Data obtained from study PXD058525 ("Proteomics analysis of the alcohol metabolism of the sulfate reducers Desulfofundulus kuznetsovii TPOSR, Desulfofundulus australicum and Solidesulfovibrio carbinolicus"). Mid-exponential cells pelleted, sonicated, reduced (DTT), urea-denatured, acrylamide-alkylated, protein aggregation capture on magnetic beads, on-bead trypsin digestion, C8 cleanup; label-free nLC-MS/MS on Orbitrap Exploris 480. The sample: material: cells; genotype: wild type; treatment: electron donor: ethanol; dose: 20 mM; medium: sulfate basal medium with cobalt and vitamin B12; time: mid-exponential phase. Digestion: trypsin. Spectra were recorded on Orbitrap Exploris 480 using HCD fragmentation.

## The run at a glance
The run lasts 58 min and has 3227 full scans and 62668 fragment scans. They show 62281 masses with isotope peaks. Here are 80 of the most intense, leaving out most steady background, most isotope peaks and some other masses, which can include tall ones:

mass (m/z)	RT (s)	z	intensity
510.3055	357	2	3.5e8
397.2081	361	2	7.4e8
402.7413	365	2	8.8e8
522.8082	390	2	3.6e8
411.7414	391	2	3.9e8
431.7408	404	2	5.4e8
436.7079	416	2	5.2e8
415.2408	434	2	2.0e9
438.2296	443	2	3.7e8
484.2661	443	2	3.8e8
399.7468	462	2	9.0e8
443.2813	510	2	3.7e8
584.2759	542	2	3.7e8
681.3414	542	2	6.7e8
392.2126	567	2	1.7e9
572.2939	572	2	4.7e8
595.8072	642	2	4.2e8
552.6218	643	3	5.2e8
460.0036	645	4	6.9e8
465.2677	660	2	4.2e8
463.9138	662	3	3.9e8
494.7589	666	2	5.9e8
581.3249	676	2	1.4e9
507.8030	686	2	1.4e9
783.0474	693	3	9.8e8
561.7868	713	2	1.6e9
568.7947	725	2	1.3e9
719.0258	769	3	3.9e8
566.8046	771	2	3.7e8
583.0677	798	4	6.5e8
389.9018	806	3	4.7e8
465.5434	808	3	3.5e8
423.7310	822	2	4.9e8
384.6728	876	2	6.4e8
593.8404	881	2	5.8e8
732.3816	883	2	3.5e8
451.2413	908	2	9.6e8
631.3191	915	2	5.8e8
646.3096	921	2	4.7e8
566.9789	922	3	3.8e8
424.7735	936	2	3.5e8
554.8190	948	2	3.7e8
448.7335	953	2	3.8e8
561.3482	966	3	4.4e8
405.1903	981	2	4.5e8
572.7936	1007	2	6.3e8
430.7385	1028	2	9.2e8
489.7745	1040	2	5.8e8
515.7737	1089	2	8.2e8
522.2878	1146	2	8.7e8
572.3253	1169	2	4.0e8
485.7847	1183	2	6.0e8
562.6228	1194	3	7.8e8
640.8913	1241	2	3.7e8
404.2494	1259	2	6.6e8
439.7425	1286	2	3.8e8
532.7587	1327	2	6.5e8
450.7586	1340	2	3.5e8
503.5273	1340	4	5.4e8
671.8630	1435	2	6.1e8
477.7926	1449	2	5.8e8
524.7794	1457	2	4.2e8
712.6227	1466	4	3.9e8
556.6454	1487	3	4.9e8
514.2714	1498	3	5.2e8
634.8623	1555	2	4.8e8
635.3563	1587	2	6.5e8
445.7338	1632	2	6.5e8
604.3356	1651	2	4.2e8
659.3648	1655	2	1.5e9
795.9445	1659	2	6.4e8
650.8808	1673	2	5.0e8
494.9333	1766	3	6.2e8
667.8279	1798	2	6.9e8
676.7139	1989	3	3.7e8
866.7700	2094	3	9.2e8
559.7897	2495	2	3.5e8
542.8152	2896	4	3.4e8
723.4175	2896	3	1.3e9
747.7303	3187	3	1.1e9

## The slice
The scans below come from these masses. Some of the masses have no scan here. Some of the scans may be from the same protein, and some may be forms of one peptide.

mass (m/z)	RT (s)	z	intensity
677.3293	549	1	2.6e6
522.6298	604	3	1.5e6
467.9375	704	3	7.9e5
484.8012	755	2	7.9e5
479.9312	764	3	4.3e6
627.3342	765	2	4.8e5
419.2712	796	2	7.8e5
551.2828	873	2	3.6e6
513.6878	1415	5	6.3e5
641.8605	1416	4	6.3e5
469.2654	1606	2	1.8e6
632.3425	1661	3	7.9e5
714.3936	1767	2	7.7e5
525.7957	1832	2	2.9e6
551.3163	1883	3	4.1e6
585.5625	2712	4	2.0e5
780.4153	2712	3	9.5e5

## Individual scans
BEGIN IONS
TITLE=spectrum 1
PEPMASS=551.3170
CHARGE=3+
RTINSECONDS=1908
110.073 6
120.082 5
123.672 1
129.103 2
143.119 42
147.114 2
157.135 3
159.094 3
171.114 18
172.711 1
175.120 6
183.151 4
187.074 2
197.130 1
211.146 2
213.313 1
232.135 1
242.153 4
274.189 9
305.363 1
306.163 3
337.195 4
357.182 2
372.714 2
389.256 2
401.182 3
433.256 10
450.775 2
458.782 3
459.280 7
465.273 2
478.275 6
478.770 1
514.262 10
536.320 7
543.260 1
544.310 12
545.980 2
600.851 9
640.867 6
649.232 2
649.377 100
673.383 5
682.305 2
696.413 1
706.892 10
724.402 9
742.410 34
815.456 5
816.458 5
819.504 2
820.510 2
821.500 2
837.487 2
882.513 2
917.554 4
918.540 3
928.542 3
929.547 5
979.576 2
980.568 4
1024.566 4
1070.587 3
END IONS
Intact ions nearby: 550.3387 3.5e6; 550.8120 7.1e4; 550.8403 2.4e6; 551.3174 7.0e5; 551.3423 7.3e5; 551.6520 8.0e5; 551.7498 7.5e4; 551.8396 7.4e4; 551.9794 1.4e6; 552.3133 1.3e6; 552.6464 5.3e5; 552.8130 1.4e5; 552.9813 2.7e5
Top hit: REDIPILAAHFLTR (prob. 0.99)
From: Sigma-54-dependent Fis family transcriptional regulator (C3Y92_19785, A0A4P6HPX4, Solidesulfovibrio carbinolicus)
Identified fragments: 175.120 (y1), 389.256 (y3), 536.320 (y4), 673.383 (y5), 337.195 (y5^2), 372.714 (y6^2), 815.456 (y7), 928.542 (y8), 401.182 (b3), 514.262 (b4), 306.163 (b5^2), 724.402 (b6), 837.487 (b7), 696.413 (a6), 110.073 (H immonium), 120.082 (F immonium), 816.458 (y7 M+1)

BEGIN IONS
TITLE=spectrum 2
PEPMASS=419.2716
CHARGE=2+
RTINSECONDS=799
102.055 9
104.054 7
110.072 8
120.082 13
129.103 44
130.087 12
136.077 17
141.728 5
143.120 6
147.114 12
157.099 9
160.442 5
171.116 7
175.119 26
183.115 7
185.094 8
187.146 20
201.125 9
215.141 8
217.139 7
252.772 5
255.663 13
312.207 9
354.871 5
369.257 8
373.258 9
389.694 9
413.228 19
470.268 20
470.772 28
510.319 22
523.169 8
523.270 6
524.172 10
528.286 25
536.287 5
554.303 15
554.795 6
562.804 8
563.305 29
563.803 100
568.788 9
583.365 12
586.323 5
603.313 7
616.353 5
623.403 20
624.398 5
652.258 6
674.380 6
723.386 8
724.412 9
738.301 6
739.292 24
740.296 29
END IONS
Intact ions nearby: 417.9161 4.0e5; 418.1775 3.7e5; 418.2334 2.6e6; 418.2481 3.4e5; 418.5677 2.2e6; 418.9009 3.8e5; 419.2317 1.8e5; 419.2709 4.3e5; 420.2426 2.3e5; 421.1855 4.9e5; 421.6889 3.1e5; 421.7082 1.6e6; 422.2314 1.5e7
Top hit: TLLHVVR (prob. 0.40)
From: Two-component system response regulator (C3Y92_11175, A0A4P6HNW4, Solidesulfovibrio carbinolicus), if the peptide is right
Identified fragments: 175.119 (y1), 373.258 (y3), 510.319 (y4), 255.663 (y4^2), 623.403 (y5), 312.207 (y5^2), 215.141 (b2), 187.146 (a2), 110.072 (H immonium)

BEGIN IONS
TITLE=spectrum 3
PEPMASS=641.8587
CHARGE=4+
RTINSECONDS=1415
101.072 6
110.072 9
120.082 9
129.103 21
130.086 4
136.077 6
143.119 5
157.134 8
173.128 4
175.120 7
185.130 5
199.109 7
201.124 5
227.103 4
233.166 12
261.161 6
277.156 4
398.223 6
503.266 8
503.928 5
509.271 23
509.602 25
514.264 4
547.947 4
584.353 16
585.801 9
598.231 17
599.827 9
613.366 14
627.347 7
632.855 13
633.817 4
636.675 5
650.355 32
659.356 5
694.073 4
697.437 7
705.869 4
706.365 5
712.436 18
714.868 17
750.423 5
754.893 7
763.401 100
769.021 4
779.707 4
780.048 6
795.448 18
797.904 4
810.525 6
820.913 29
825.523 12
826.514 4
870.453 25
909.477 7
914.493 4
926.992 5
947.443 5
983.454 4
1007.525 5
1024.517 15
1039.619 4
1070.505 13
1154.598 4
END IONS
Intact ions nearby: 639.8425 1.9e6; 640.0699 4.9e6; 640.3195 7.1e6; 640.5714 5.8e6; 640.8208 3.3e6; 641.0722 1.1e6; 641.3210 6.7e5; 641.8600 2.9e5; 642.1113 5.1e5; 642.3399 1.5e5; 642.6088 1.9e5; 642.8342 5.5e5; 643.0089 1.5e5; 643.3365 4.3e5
Top hit: LKQGLTAIVDPETGARPFTSVHAR (prob. 0.90)
From: Phosphodiesterase (C3Y92_18965, A0A4P6HQW6, Solidesulfovibrio carbinolicus)
Identified fragments: 175.120 (y1), 914.493 (y8), 599.827 (y11^2), 650.355 (y12^2), 714.868 (y13^2), 763.401 (y14^2), 509.271 (y14^3), 820.913 (y15^2), 870.453 (y16^2), 926.992 (y17^2), 712.436 (b7), 825.523 (b8), 1039.619 (b10), 705.869 (y13-18^2), 706.365 (y13-17^2), 754.893 (y14-17^2), 157.134 (internal AI-28), 185.130 (internal AI), 199.109 (internal PE-28), 227.103 (internal PE), 101.072 (Q immonium), 110.072 (H immonium), 120.082 (F immonium), 509.602 (y14^3 M+1)

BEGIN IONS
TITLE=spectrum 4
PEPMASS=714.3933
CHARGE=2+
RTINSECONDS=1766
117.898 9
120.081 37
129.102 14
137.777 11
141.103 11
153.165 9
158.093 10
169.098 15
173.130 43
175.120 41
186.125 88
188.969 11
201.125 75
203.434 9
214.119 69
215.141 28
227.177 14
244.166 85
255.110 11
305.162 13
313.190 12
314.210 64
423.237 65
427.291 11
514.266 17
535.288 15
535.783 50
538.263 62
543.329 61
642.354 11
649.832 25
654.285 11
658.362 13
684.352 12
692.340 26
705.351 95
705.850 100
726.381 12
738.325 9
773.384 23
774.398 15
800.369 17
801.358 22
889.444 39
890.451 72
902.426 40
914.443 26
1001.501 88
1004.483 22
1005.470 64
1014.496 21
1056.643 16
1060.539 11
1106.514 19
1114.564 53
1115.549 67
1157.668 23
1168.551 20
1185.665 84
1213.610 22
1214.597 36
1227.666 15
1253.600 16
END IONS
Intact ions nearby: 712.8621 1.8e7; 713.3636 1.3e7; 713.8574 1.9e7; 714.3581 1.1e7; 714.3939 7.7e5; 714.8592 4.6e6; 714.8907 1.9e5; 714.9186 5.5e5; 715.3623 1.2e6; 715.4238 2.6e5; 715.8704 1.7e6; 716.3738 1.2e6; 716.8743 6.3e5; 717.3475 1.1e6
Top hit: TVLIVEDDPLSAR (prob. 0.99)
From: Response regulator (C3Y92_00250, A0A4P6HH13, Solidesulfovibrio carbinolicus)
Identified fragments: 175.120 (y1), 543.329 (y5), 658.362 (y6), 773.384 (y7), 902.426 (y8), 1001.501 (y9), 1227.666 (y11), 201.125 (b2), 314.210 (b3), 427.291 (b4), 158.093 (y1-17), 173.130 (a2)
Probably mixed in: EIDRLFDDTFR (2+, m/z 713.86): 423.237 (y3), 514.266 (b4), 538.263 (y4), 889.444 (b7)

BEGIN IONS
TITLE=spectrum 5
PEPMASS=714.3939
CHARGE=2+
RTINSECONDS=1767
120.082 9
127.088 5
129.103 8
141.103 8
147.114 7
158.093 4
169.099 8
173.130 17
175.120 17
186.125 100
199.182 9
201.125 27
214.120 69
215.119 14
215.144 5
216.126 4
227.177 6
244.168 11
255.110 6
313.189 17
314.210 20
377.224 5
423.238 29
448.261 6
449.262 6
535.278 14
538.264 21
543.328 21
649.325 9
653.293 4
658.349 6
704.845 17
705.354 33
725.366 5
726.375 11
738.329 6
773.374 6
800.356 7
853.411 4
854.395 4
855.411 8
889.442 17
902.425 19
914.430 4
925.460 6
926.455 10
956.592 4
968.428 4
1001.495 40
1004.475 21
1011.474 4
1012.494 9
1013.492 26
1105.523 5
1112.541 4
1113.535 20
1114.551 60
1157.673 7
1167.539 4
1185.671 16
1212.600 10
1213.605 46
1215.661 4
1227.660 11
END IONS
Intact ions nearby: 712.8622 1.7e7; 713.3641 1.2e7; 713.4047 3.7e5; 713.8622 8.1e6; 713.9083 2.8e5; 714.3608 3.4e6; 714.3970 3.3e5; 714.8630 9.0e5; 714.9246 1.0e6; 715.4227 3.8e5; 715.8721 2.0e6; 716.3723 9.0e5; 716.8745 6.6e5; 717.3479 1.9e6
The same precursor as scan 4 and at about the same time. Recurring here: scan 4's b3, y1, y5, y6, y7, y8, y9 and y11.
Top hit: TVLIVEDDPLSAR (prob. 0.99)
From: Response regulator (C3Y92_00250, A0A4P6HH13, Solidesulfovibrio carbinolicus)
Identified fragments: 175.120 (y1), 543.328 (y5), 658.349 (y6), 773.374 (y7), 902.425 (y8), 1001.495 (y9), 1227.660 (y11), 201.125 (b2), 314.210 (b3), 158.093 (y1-17), 173.130 (a2)
Probably mixed in: NVVTSAEFEAMVK (2+, m/z 712.86): 147.114 (y1), 214.120 (b2), 313.189 (b3), 377.224 (y3), 448.261 (y4), 853.411 (y7), 1112.541 (y10)

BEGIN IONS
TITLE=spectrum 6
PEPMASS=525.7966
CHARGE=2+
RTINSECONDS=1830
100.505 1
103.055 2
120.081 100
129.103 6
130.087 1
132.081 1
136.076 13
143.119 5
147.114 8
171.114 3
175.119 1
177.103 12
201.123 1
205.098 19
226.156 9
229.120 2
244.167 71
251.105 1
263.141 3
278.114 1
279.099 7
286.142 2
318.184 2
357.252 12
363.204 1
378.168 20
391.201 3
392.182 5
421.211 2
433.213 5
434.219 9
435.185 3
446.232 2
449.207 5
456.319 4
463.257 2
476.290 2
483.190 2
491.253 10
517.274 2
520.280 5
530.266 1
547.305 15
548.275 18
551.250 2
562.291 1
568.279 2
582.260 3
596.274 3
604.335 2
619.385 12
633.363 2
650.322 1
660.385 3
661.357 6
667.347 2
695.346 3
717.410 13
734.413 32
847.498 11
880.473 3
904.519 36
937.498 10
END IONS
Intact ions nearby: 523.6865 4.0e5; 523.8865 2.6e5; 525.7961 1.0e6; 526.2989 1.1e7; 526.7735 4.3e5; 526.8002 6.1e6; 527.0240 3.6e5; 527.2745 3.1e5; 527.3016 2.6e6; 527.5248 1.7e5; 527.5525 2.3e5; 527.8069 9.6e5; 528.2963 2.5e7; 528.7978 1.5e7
Top hit: LGYGILGMAR (prob. 0.90)
From: Response regulator (C3Y92_00250, A0A4P6HH13, Solidesulfovibrio carbinolicus)
Identified fragments: 175.119 (y1), 434.219 (y4), 547.305 (y5), 660.385 (y6), 717.410 (y7), 880.473 (y8), 937.498 (y9), 171.114 (b2), 391.201 (b4), 143.119 (a2), 363.204 (a4), 136.076 (Y immonium)
Probably mixed in: FGIDYVIPK (2+, m/z 526.30): 147.114 (y1), 205.098 (b2), 244.167 (y2), 318.184 (b3), 357.252 (y3), 433.213 (b4), 456.319 (y4), 596.274 (b5), 619.385 (y5), 695.346 (b6), 734.413 (y6), 847.498 (y7), 904.519 (y8)

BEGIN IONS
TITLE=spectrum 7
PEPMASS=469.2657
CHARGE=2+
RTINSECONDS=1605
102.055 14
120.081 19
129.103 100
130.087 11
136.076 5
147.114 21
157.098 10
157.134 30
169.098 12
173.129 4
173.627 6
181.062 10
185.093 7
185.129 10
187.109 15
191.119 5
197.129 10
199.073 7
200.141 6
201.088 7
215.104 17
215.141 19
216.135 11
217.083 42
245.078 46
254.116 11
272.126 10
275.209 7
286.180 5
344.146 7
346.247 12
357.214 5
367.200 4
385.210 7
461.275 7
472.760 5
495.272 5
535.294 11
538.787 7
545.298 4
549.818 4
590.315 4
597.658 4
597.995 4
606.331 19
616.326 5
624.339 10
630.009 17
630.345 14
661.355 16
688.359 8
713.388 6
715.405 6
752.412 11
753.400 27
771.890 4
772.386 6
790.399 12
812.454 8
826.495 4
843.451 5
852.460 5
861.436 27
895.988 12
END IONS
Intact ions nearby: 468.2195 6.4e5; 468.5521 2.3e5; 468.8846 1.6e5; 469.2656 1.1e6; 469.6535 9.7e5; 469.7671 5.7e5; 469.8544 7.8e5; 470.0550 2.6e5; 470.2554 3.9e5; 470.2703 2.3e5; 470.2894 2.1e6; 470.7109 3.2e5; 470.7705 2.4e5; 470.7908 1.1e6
Top hit: ALFAMASVK (prob. 0.98)
From: Uncharacterized protein (C3Y92_09425, A0A4P6HN40, Solidesulfovibrio carbinolicus)
Identified fragments: 147.114 (y1), 535.294 (y5), 606.331 (y6), 753.400 (y7), 185.129 (b2), 129.103 (y1-18), 130.087 (y1-17), 157.134 (a2), 120.081 (F immonium)

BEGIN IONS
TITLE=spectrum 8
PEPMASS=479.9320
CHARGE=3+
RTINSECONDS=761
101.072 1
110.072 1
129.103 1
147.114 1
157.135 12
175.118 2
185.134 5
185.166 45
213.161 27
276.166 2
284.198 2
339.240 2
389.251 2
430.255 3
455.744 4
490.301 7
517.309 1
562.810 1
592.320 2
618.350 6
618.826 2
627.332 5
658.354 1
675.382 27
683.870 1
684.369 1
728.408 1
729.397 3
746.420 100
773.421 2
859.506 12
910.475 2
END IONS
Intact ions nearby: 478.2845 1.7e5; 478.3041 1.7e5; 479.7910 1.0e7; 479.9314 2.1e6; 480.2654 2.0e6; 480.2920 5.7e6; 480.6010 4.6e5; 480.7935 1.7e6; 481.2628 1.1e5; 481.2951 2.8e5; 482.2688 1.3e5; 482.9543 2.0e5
Top hit: ALETIHQQIQEK (prob. 0.90)
From: Uncharacterized protein (C3Y92_09425, A0A4P6HN40, Solidesulfovibrio carbinolicus)
Identified fragments: 147.114 (y1), 773.421 (y6), 910.475 (y7), 455.744 (y7^2), 562.810 (y9^2), 627.332 (y10^2), 683.870 (y11^2), 129.103 (y1-18), 157.135 (a2), 101.072 (Q immonium), 110.072 (H immonium), 684.369 (y11^2 M+1)
Probably mixed in: VLAGQTLTR (2+, m/z 479.79): 175.118 (y1), 213.161 (b2), 284.198 (b3), 389.251 (y3), 490.301 (y4), 675.382 (y6), 746.420 (y7), 859.506 (y8)

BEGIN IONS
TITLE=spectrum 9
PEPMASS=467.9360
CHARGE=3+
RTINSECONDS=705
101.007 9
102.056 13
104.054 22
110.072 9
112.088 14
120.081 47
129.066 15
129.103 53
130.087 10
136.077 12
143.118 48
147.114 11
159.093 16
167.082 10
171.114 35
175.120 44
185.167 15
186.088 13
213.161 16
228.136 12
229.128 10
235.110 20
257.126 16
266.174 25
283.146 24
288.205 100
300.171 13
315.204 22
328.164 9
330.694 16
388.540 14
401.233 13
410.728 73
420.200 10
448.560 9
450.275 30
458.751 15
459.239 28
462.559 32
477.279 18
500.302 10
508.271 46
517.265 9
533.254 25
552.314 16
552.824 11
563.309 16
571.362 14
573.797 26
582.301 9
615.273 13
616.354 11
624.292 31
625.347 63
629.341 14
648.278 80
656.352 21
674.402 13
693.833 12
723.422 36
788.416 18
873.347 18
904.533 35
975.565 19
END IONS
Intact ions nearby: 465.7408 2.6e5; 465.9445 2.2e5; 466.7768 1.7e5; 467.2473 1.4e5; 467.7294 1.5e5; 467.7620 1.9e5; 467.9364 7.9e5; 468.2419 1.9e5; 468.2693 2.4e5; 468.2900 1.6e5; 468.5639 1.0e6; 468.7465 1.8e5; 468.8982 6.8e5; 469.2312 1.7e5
Top hit: VAGAGAAGYIQKPAK (prob. 0.99)
From: Response regulator (C3Y92_00250, A0A4P6HH13, Solidesulfovibrio carbinolicus)
Identified fragments: 147.114 (y1), 315.204 (y3), 571.362 (y5), 904.533 (y8), 975.565 (y9), 552.314 (y11^2), 616.354 (y13^2), 171.114 (b2), 228.136 (b3), 129.103 (y1-18), 130.087 (y1-17), 143.118 (a2), 136.077 (Y immonium)

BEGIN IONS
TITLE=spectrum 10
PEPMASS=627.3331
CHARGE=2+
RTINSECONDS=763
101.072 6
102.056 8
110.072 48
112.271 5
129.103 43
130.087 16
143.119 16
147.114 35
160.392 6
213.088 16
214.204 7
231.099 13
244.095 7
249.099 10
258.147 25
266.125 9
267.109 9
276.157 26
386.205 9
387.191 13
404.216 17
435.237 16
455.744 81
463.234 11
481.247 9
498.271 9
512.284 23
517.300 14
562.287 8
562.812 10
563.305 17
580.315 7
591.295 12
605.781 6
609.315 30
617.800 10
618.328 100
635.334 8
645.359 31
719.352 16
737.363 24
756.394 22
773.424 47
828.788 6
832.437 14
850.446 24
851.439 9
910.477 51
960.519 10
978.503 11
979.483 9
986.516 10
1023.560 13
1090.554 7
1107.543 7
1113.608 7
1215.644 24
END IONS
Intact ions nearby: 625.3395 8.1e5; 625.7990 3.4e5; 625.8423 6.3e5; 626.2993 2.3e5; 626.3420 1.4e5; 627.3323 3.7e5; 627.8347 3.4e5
Against scan 8, the neutral mass is about 184.12 Da lighter. The two peak together, so the shorter may have broken off the longer in the ion source. Recurring here: that scan's y1, y6, y7, y7^2 and y9^2.
Top hit: ETIHQQIQEK (prob. 0.99)
From: Uncharacterized protein (C3Y92_09425, A0A4P6HN40, Solidesulfovibrio carbinolicus)
Identified fragments: 147.114 (y1), 276.157 (y2), 404.216 (y3), 517.300 (y4), 645.359 (y5), 773.424 (y6), 910.477 (y7), 455.744 (y7^2), 1023.560 (y8), 512.284 (y8^2), 562.812 (y9^2), 231.099 (b2), 481.247 (b4), 737.363 (b6), 850.446 (b7), 978.503 (b8), 1107.543 (b9), 129.103 (y1-18), 130.087 (y1-17), 258.147 (y2-18), 386.205 (y3-18), 387.191 (y3-17), 756.394 (y6-17), 213.088 (b2-18), 463.234 (b4-18), 591.295 (b5-18), 719.352 (b6-18), 832.437 (b7-18), 102.056 (a1), 618.328 (precursor-18^2), 266.125 (internal HQ), 498.271 (internal QQIQ), 101.072 (Q immonium), 110.072 (H immonium)

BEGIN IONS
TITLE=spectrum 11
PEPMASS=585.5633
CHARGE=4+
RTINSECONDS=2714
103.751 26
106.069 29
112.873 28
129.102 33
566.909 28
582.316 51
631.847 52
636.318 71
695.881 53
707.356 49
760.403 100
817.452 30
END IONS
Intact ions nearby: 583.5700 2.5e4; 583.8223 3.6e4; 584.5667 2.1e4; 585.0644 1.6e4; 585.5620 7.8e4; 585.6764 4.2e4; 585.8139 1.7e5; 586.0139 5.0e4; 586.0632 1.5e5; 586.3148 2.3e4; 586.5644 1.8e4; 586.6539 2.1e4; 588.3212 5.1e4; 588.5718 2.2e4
Top hit: HAELGQAIEQVYERLDAALGR (prob. 0.90)
From: Phosphodiesterase (C3Y92_18965, A0A4P6HQW6, Solidesulfovibrio carbinolicus)
Identified fragments: 582.316 (y10^2), 631.847 (y11^2), 695.881 (y12^2), 760.403 (y13^2), 636.318 (b6), 707.356 (b7)

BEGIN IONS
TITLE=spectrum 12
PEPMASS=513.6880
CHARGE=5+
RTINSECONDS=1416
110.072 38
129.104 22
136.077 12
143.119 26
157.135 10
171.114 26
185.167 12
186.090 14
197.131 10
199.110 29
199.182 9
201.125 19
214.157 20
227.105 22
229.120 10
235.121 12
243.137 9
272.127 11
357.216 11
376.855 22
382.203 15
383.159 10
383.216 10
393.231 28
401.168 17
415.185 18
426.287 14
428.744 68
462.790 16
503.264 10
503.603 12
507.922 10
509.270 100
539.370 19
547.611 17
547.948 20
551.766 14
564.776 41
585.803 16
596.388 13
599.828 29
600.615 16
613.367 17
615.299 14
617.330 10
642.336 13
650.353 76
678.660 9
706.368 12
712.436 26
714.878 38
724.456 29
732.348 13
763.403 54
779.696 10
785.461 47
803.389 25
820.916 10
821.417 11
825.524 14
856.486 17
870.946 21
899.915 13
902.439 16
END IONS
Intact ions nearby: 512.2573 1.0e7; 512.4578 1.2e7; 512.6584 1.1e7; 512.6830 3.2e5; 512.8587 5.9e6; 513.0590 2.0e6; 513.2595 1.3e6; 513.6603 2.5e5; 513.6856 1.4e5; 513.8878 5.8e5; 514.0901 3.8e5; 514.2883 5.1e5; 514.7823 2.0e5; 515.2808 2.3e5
Same neutral mass as scan 3, in a different charge state and at about the same time. The peaks in common include scan 3's b7, b8, y11^2, y12^2, y13^2, y14^2, y14^3 and y15^2.
Top hit: LKQGLTAIVDPETGARPFTSVHAR (prob. 0.90)
From: Phosphodiesterase (C3Y92_18965, A0A4P6HQW6, Solidesulfovibrio carbinolicus)
Identified fragments: 383.216 (y3), 599.828 (y11^2), 650.353 (y12^2), 714.878 (y13^2), 763.403 (y14^2), 509.270 (y14^3), 820.916 (y15^2), 547.611 (y15^3), 712.436 (b7), 825.524 (b8), 706.368 (y13-17^2), 110.072 (H immonium), 547.948 (y15^3 M+1), 821.417 (y15^2 M+1)
Probably mixed in: RLGVIGQVTPEVADAYHAR (4+, m/z 513.78): 426.287 (b4), 539.370 (b5), 596.388 (b6), 732.348 (y6), 803.389 (y7)

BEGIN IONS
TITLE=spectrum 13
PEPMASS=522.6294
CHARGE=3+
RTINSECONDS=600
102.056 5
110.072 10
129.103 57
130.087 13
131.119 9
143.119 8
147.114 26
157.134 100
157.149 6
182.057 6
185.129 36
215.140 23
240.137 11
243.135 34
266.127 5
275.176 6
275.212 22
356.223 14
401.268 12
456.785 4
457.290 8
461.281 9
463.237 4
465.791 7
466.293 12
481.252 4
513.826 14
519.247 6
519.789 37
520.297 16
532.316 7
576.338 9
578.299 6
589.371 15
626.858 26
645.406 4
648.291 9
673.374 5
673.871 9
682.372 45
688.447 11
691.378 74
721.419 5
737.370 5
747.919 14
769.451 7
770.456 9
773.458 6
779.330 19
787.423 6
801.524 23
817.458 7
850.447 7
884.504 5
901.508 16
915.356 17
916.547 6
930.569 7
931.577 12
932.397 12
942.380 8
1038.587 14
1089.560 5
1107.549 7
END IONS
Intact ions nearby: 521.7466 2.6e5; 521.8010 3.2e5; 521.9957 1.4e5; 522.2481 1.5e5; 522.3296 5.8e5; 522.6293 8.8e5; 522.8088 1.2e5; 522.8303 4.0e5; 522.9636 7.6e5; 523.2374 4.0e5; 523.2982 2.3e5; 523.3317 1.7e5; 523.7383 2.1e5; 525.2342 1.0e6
Relative to scan 8, this peptide measures about 128.09 Da heavier. The peaks in common include scan 8's y1. Moved by the same mass, divided by the ion's charge: scan 8's y6 to 901.508 (y7 here), y7 to 1038.587 (y8 here), y7^2 to 519.789 (y8^2 here), y9^2 to 626.858 (y10^2 here), y10^2 to 691.378 (y11^2 here).
Top hit: ALETIHQQIQEKK (prob. 0.99)
From: Uncharacterized protein (C3Y92_09425, A0A4P6HN40, Solidesulfovibrio carbinolicus)
Identified fragments: 147.114 (y1), 275.212 (y2), 532.316 (y4), 645.406 (y5), 773.458 (y6), 901.508 (y7), 1038.587 (y8), 519.789 (y8^2), 576.338 (y9^2), 626.858 (y10^2), 691.378 (y11^2), 747.919 (y12^2), 185.129 (b2), 129.103 (y1-18), 130.087 (y1-17), 884.504 (y7-17), 682.372 (y11-18^2), 157.134 (a2), 215.140 (internal TI), 243.135 (internal LE), 266.127 (internal HQ), 102.056 (E immonium), 110.072 (H immonium)

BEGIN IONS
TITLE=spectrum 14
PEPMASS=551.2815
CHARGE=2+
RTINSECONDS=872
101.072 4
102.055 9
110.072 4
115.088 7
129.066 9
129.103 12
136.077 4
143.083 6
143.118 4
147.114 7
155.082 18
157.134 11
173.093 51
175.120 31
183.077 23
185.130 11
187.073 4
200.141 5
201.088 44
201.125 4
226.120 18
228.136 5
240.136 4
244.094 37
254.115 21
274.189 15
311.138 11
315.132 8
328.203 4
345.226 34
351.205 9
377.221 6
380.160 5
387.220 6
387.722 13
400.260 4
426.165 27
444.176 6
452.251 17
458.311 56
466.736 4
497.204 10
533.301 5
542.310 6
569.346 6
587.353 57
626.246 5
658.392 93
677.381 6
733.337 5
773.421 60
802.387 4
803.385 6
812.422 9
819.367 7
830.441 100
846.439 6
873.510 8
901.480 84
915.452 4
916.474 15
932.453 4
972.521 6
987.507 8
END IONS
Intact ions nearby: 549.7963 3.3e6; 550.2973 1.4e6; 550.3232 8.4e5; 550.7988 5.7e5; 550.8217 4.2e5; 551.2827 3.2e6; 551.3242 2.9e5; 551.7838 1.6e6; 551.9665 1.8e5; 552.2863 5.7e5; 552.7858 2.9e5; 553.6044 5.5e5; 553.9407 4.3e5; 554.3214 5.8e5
Top hit: EAAGDAELAVR (prob. 0.99)
From: Uncharacterized protein (C3Y92_09425, A0A4P6HN40, Solidesulfovibrio carbinolicus)
Identified fragments: 175.120 (y1), 274.189 (y2), 345.226 (y3), 458.311 (y4), 587.353 (y5), 658.392 (y6), 773.421 (y7), 830.441 (y8), 901.480 (y9), 972.521 (y10), 201.088 (b2), 444.176 (b5), 328.203 (y3-17), 569.346 (y5-18), 183.077 (b2-18), 254.115 (b3-18), 311.138 (b4-18), 426.165 (b5-18), 497.204 (b6-18), 626.246 (b7-18), 102.055 (a1), 173.093 (a2), 101.072 (internal AG-28), 115.088 (internal AA-28), 129.066 (internal AG), 143.083 (internal AA), 157.134 (internal LA-28), 185.130 (internal LA), 187.073 (internal DA), 244.094 (internal AGD), 315.132 (internal AAGD)

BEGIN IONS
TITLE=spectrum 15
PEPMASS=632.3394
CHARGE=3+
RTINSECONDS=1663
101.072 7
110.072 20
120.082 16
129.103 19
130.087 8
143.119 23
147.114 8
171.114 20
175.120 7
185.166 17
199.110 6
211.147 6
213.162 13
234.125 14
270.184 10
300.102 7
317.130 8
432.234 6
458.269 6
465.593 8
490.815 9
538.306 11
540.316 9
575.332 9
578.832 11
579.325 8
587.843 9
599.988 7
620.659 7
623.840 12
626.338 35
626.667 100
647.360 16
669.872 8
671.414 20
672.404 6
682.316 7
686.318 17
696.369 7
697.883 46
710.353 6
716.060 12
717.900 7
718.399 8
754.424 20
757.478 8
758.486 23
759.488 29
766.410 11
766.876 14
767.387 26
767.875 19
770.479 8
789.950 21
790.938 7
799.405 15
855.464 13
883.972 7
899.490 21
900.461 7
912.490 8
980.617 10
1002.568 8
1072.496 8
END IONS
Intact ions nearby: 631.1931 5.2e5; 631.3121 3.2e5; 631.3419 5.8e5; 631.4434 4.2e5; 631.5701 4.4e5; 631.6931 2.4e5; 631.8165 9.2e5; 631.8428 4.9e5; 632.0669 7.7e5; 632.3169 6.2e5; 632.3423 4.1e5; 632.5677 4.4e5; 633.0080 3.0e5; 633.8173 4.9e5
Top hit: QGMALTHALGVIRDEAGR (prob. 0.90)
From: Two-component system response regulator (C3Y92_11175, A0A4P6HNW4, Solidesulfovibrio carbinolicus)
Identified fragments: 175.120 (y1), 578.832 (y11^2), 647.360 (y12^2), 697.883 (y13^2), 754.424 (y14^2), 789.950 (y15^2), 855.464 (y16^2), 883.972 (y17^2), 317.130 (b3), 686.318 (y6-17), 799.405 (y7-17), 300.102 (b3-17), 101.072 (a1), 626.338 (precursor-18^3), 626.667 (precursor-17^3), 270.184 (internal LGV), 110.072 (H immonium)

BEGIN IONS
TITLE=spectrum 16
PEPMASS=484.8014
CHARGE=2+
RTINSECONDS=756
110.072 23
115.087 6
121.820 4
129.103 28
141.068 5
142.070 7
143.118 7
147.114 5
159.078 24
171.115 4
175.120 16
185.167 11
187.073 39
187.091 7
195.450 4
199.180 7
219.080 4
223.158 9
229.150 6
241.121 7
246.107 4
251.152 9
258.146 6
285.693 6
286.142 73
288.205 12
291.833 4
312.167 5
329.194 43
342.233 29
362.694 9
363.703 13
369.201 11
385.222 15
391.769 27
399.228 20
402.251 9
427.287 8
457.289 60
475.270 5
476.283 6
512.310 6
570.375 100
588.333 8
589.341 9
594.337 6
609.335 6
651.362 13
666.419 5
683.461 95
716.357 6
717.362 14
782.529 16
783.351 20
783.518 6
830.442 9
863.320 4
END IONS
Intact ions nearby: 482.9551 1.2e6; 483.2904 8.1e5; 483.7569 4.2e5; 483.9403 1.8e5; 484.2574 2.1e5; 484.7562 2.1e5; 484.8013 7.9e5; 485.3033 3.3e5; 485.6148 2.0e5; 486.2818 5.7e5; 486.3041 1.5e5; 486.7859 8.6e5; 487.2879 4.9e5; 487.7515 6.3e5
Top hit: DAVLLKPGR (prob. 0.99)
From: Two-component system response regulator (C3Y92_11175, A0A4P6HNW4, Solidesulfovibrio carbinolicus)
Identified fragments: 175.120 (y1), 329.194 (y3), 457.289 (y4), 229.150 (y4^2), 570.375 (y5), 285.693 (y5^2), 683.461 (y6), 342.233 (y6^2), 782.529 (y7), 391.769 (y7^2), 427.287 (y8^2), 187.073 (b2), 286.142 (b3), 399.228 (b4), 512.310 (b5), 312.167 (y3-17), 159.078 (a2), 258.146 (a3), 476.283 (precursor-17^2), 143.118 (internal AV-28), 171.115 (internal AV)

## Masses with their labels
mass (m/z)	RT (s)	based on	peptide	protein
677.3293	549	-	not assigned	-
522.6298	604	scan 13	ALETIHQQIQEKK	Uncharacterized protein (A0A4P6HN40)
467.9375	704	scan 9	VAGAGAAGYIQKPAK	Response regulator (A0A4P6HH13)
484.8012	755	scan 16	DAVLLKPGR	Two-component system response regulator (A0A4P6HNW4)
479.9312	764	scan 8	ALETIHQQIQEK	Uncharacterized protein (A0A4P6HN40)
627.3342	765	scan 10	ETIHQQIQEK	Uncharacterized protein (A0A4P6HN40)
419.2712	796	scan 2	TLLHVVR (only a guess)	Two-component system response regulator (A0A4P6HNW4), if the peptide is right
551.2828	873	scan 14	EAAGDAELAVR	Uncharacterized protein (A0A4P6HN40)
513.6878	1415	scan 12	LKQGLTAIVDPETGARPFTSVHAR	Phosphodiesterase (A0A4P6HQW6)
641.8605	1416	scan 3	LKQGLTAIVDPETGARPFTSVHAR	Phosphodiesterase (A0A4P6HQW6)
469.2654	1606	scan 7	ALFAMASVK	Uncharacterized protein (A0A4P6HN40)
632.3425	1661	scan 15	QGMALTHALGVIRDEAGR	Two-component system response regulator (A0A4P6HNW4)
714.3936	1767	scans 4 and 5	TVLIVEDDPLSAR	Response regulator (A0A4P6HH13)
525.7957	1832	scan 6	LGYGILGMAR	Response regulator (A0A4P6HH13)
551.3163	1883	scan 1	REDIPILAAHFLTR	Sigma-54-dependent Fis family transcriptional regulator (A0A4P6HPX4)
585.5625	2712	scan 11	HAELGQAIEQVYERLDAALGR	Phosphodiesterase (A0A4P6HQW6)
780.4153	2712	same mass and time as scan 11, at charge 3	HAELGQAIEQVYERLDAALGR	Phosphodiesterase (A0A4P6HQW6)

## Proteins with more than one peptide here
- Scans 3, 11 and 12: 2 peptides of Phosphodiesterase (C3Y92_18965, A0A4P6HQW6, Solidesulfovibrio carbinolicus). These scans cover residues 221-241 and 372-395 of its 542 residues.
- Scans 4, 5, 6 and 9: 3 peptides of Response regulator (C3Y92_00250, A0A4P6HH13, Solidesulfovibrio carbinolicus). These scans cover residues 10-22, 31-40 and 99-113 of its 214 residues.
- Scans 7, 8, 10, 13 and 14: 5 peptides of Uncharacterized protein (C3Y92_09425, A0A4P6HN40, Solidesulfovibrio carbinolicus). These scans cover residues 85-95, 98-106 and 187-199 of its 205 residues.
- Scans 15 and 16: 2 peptides of Two-component system response regulator (C3Y92_11175, A0A4P6HNW4, Solidesulfovibrio carbinolicus). These scans cover residues 451-459 and 537-554 of its 584 residues. Scan 2 may belong here too.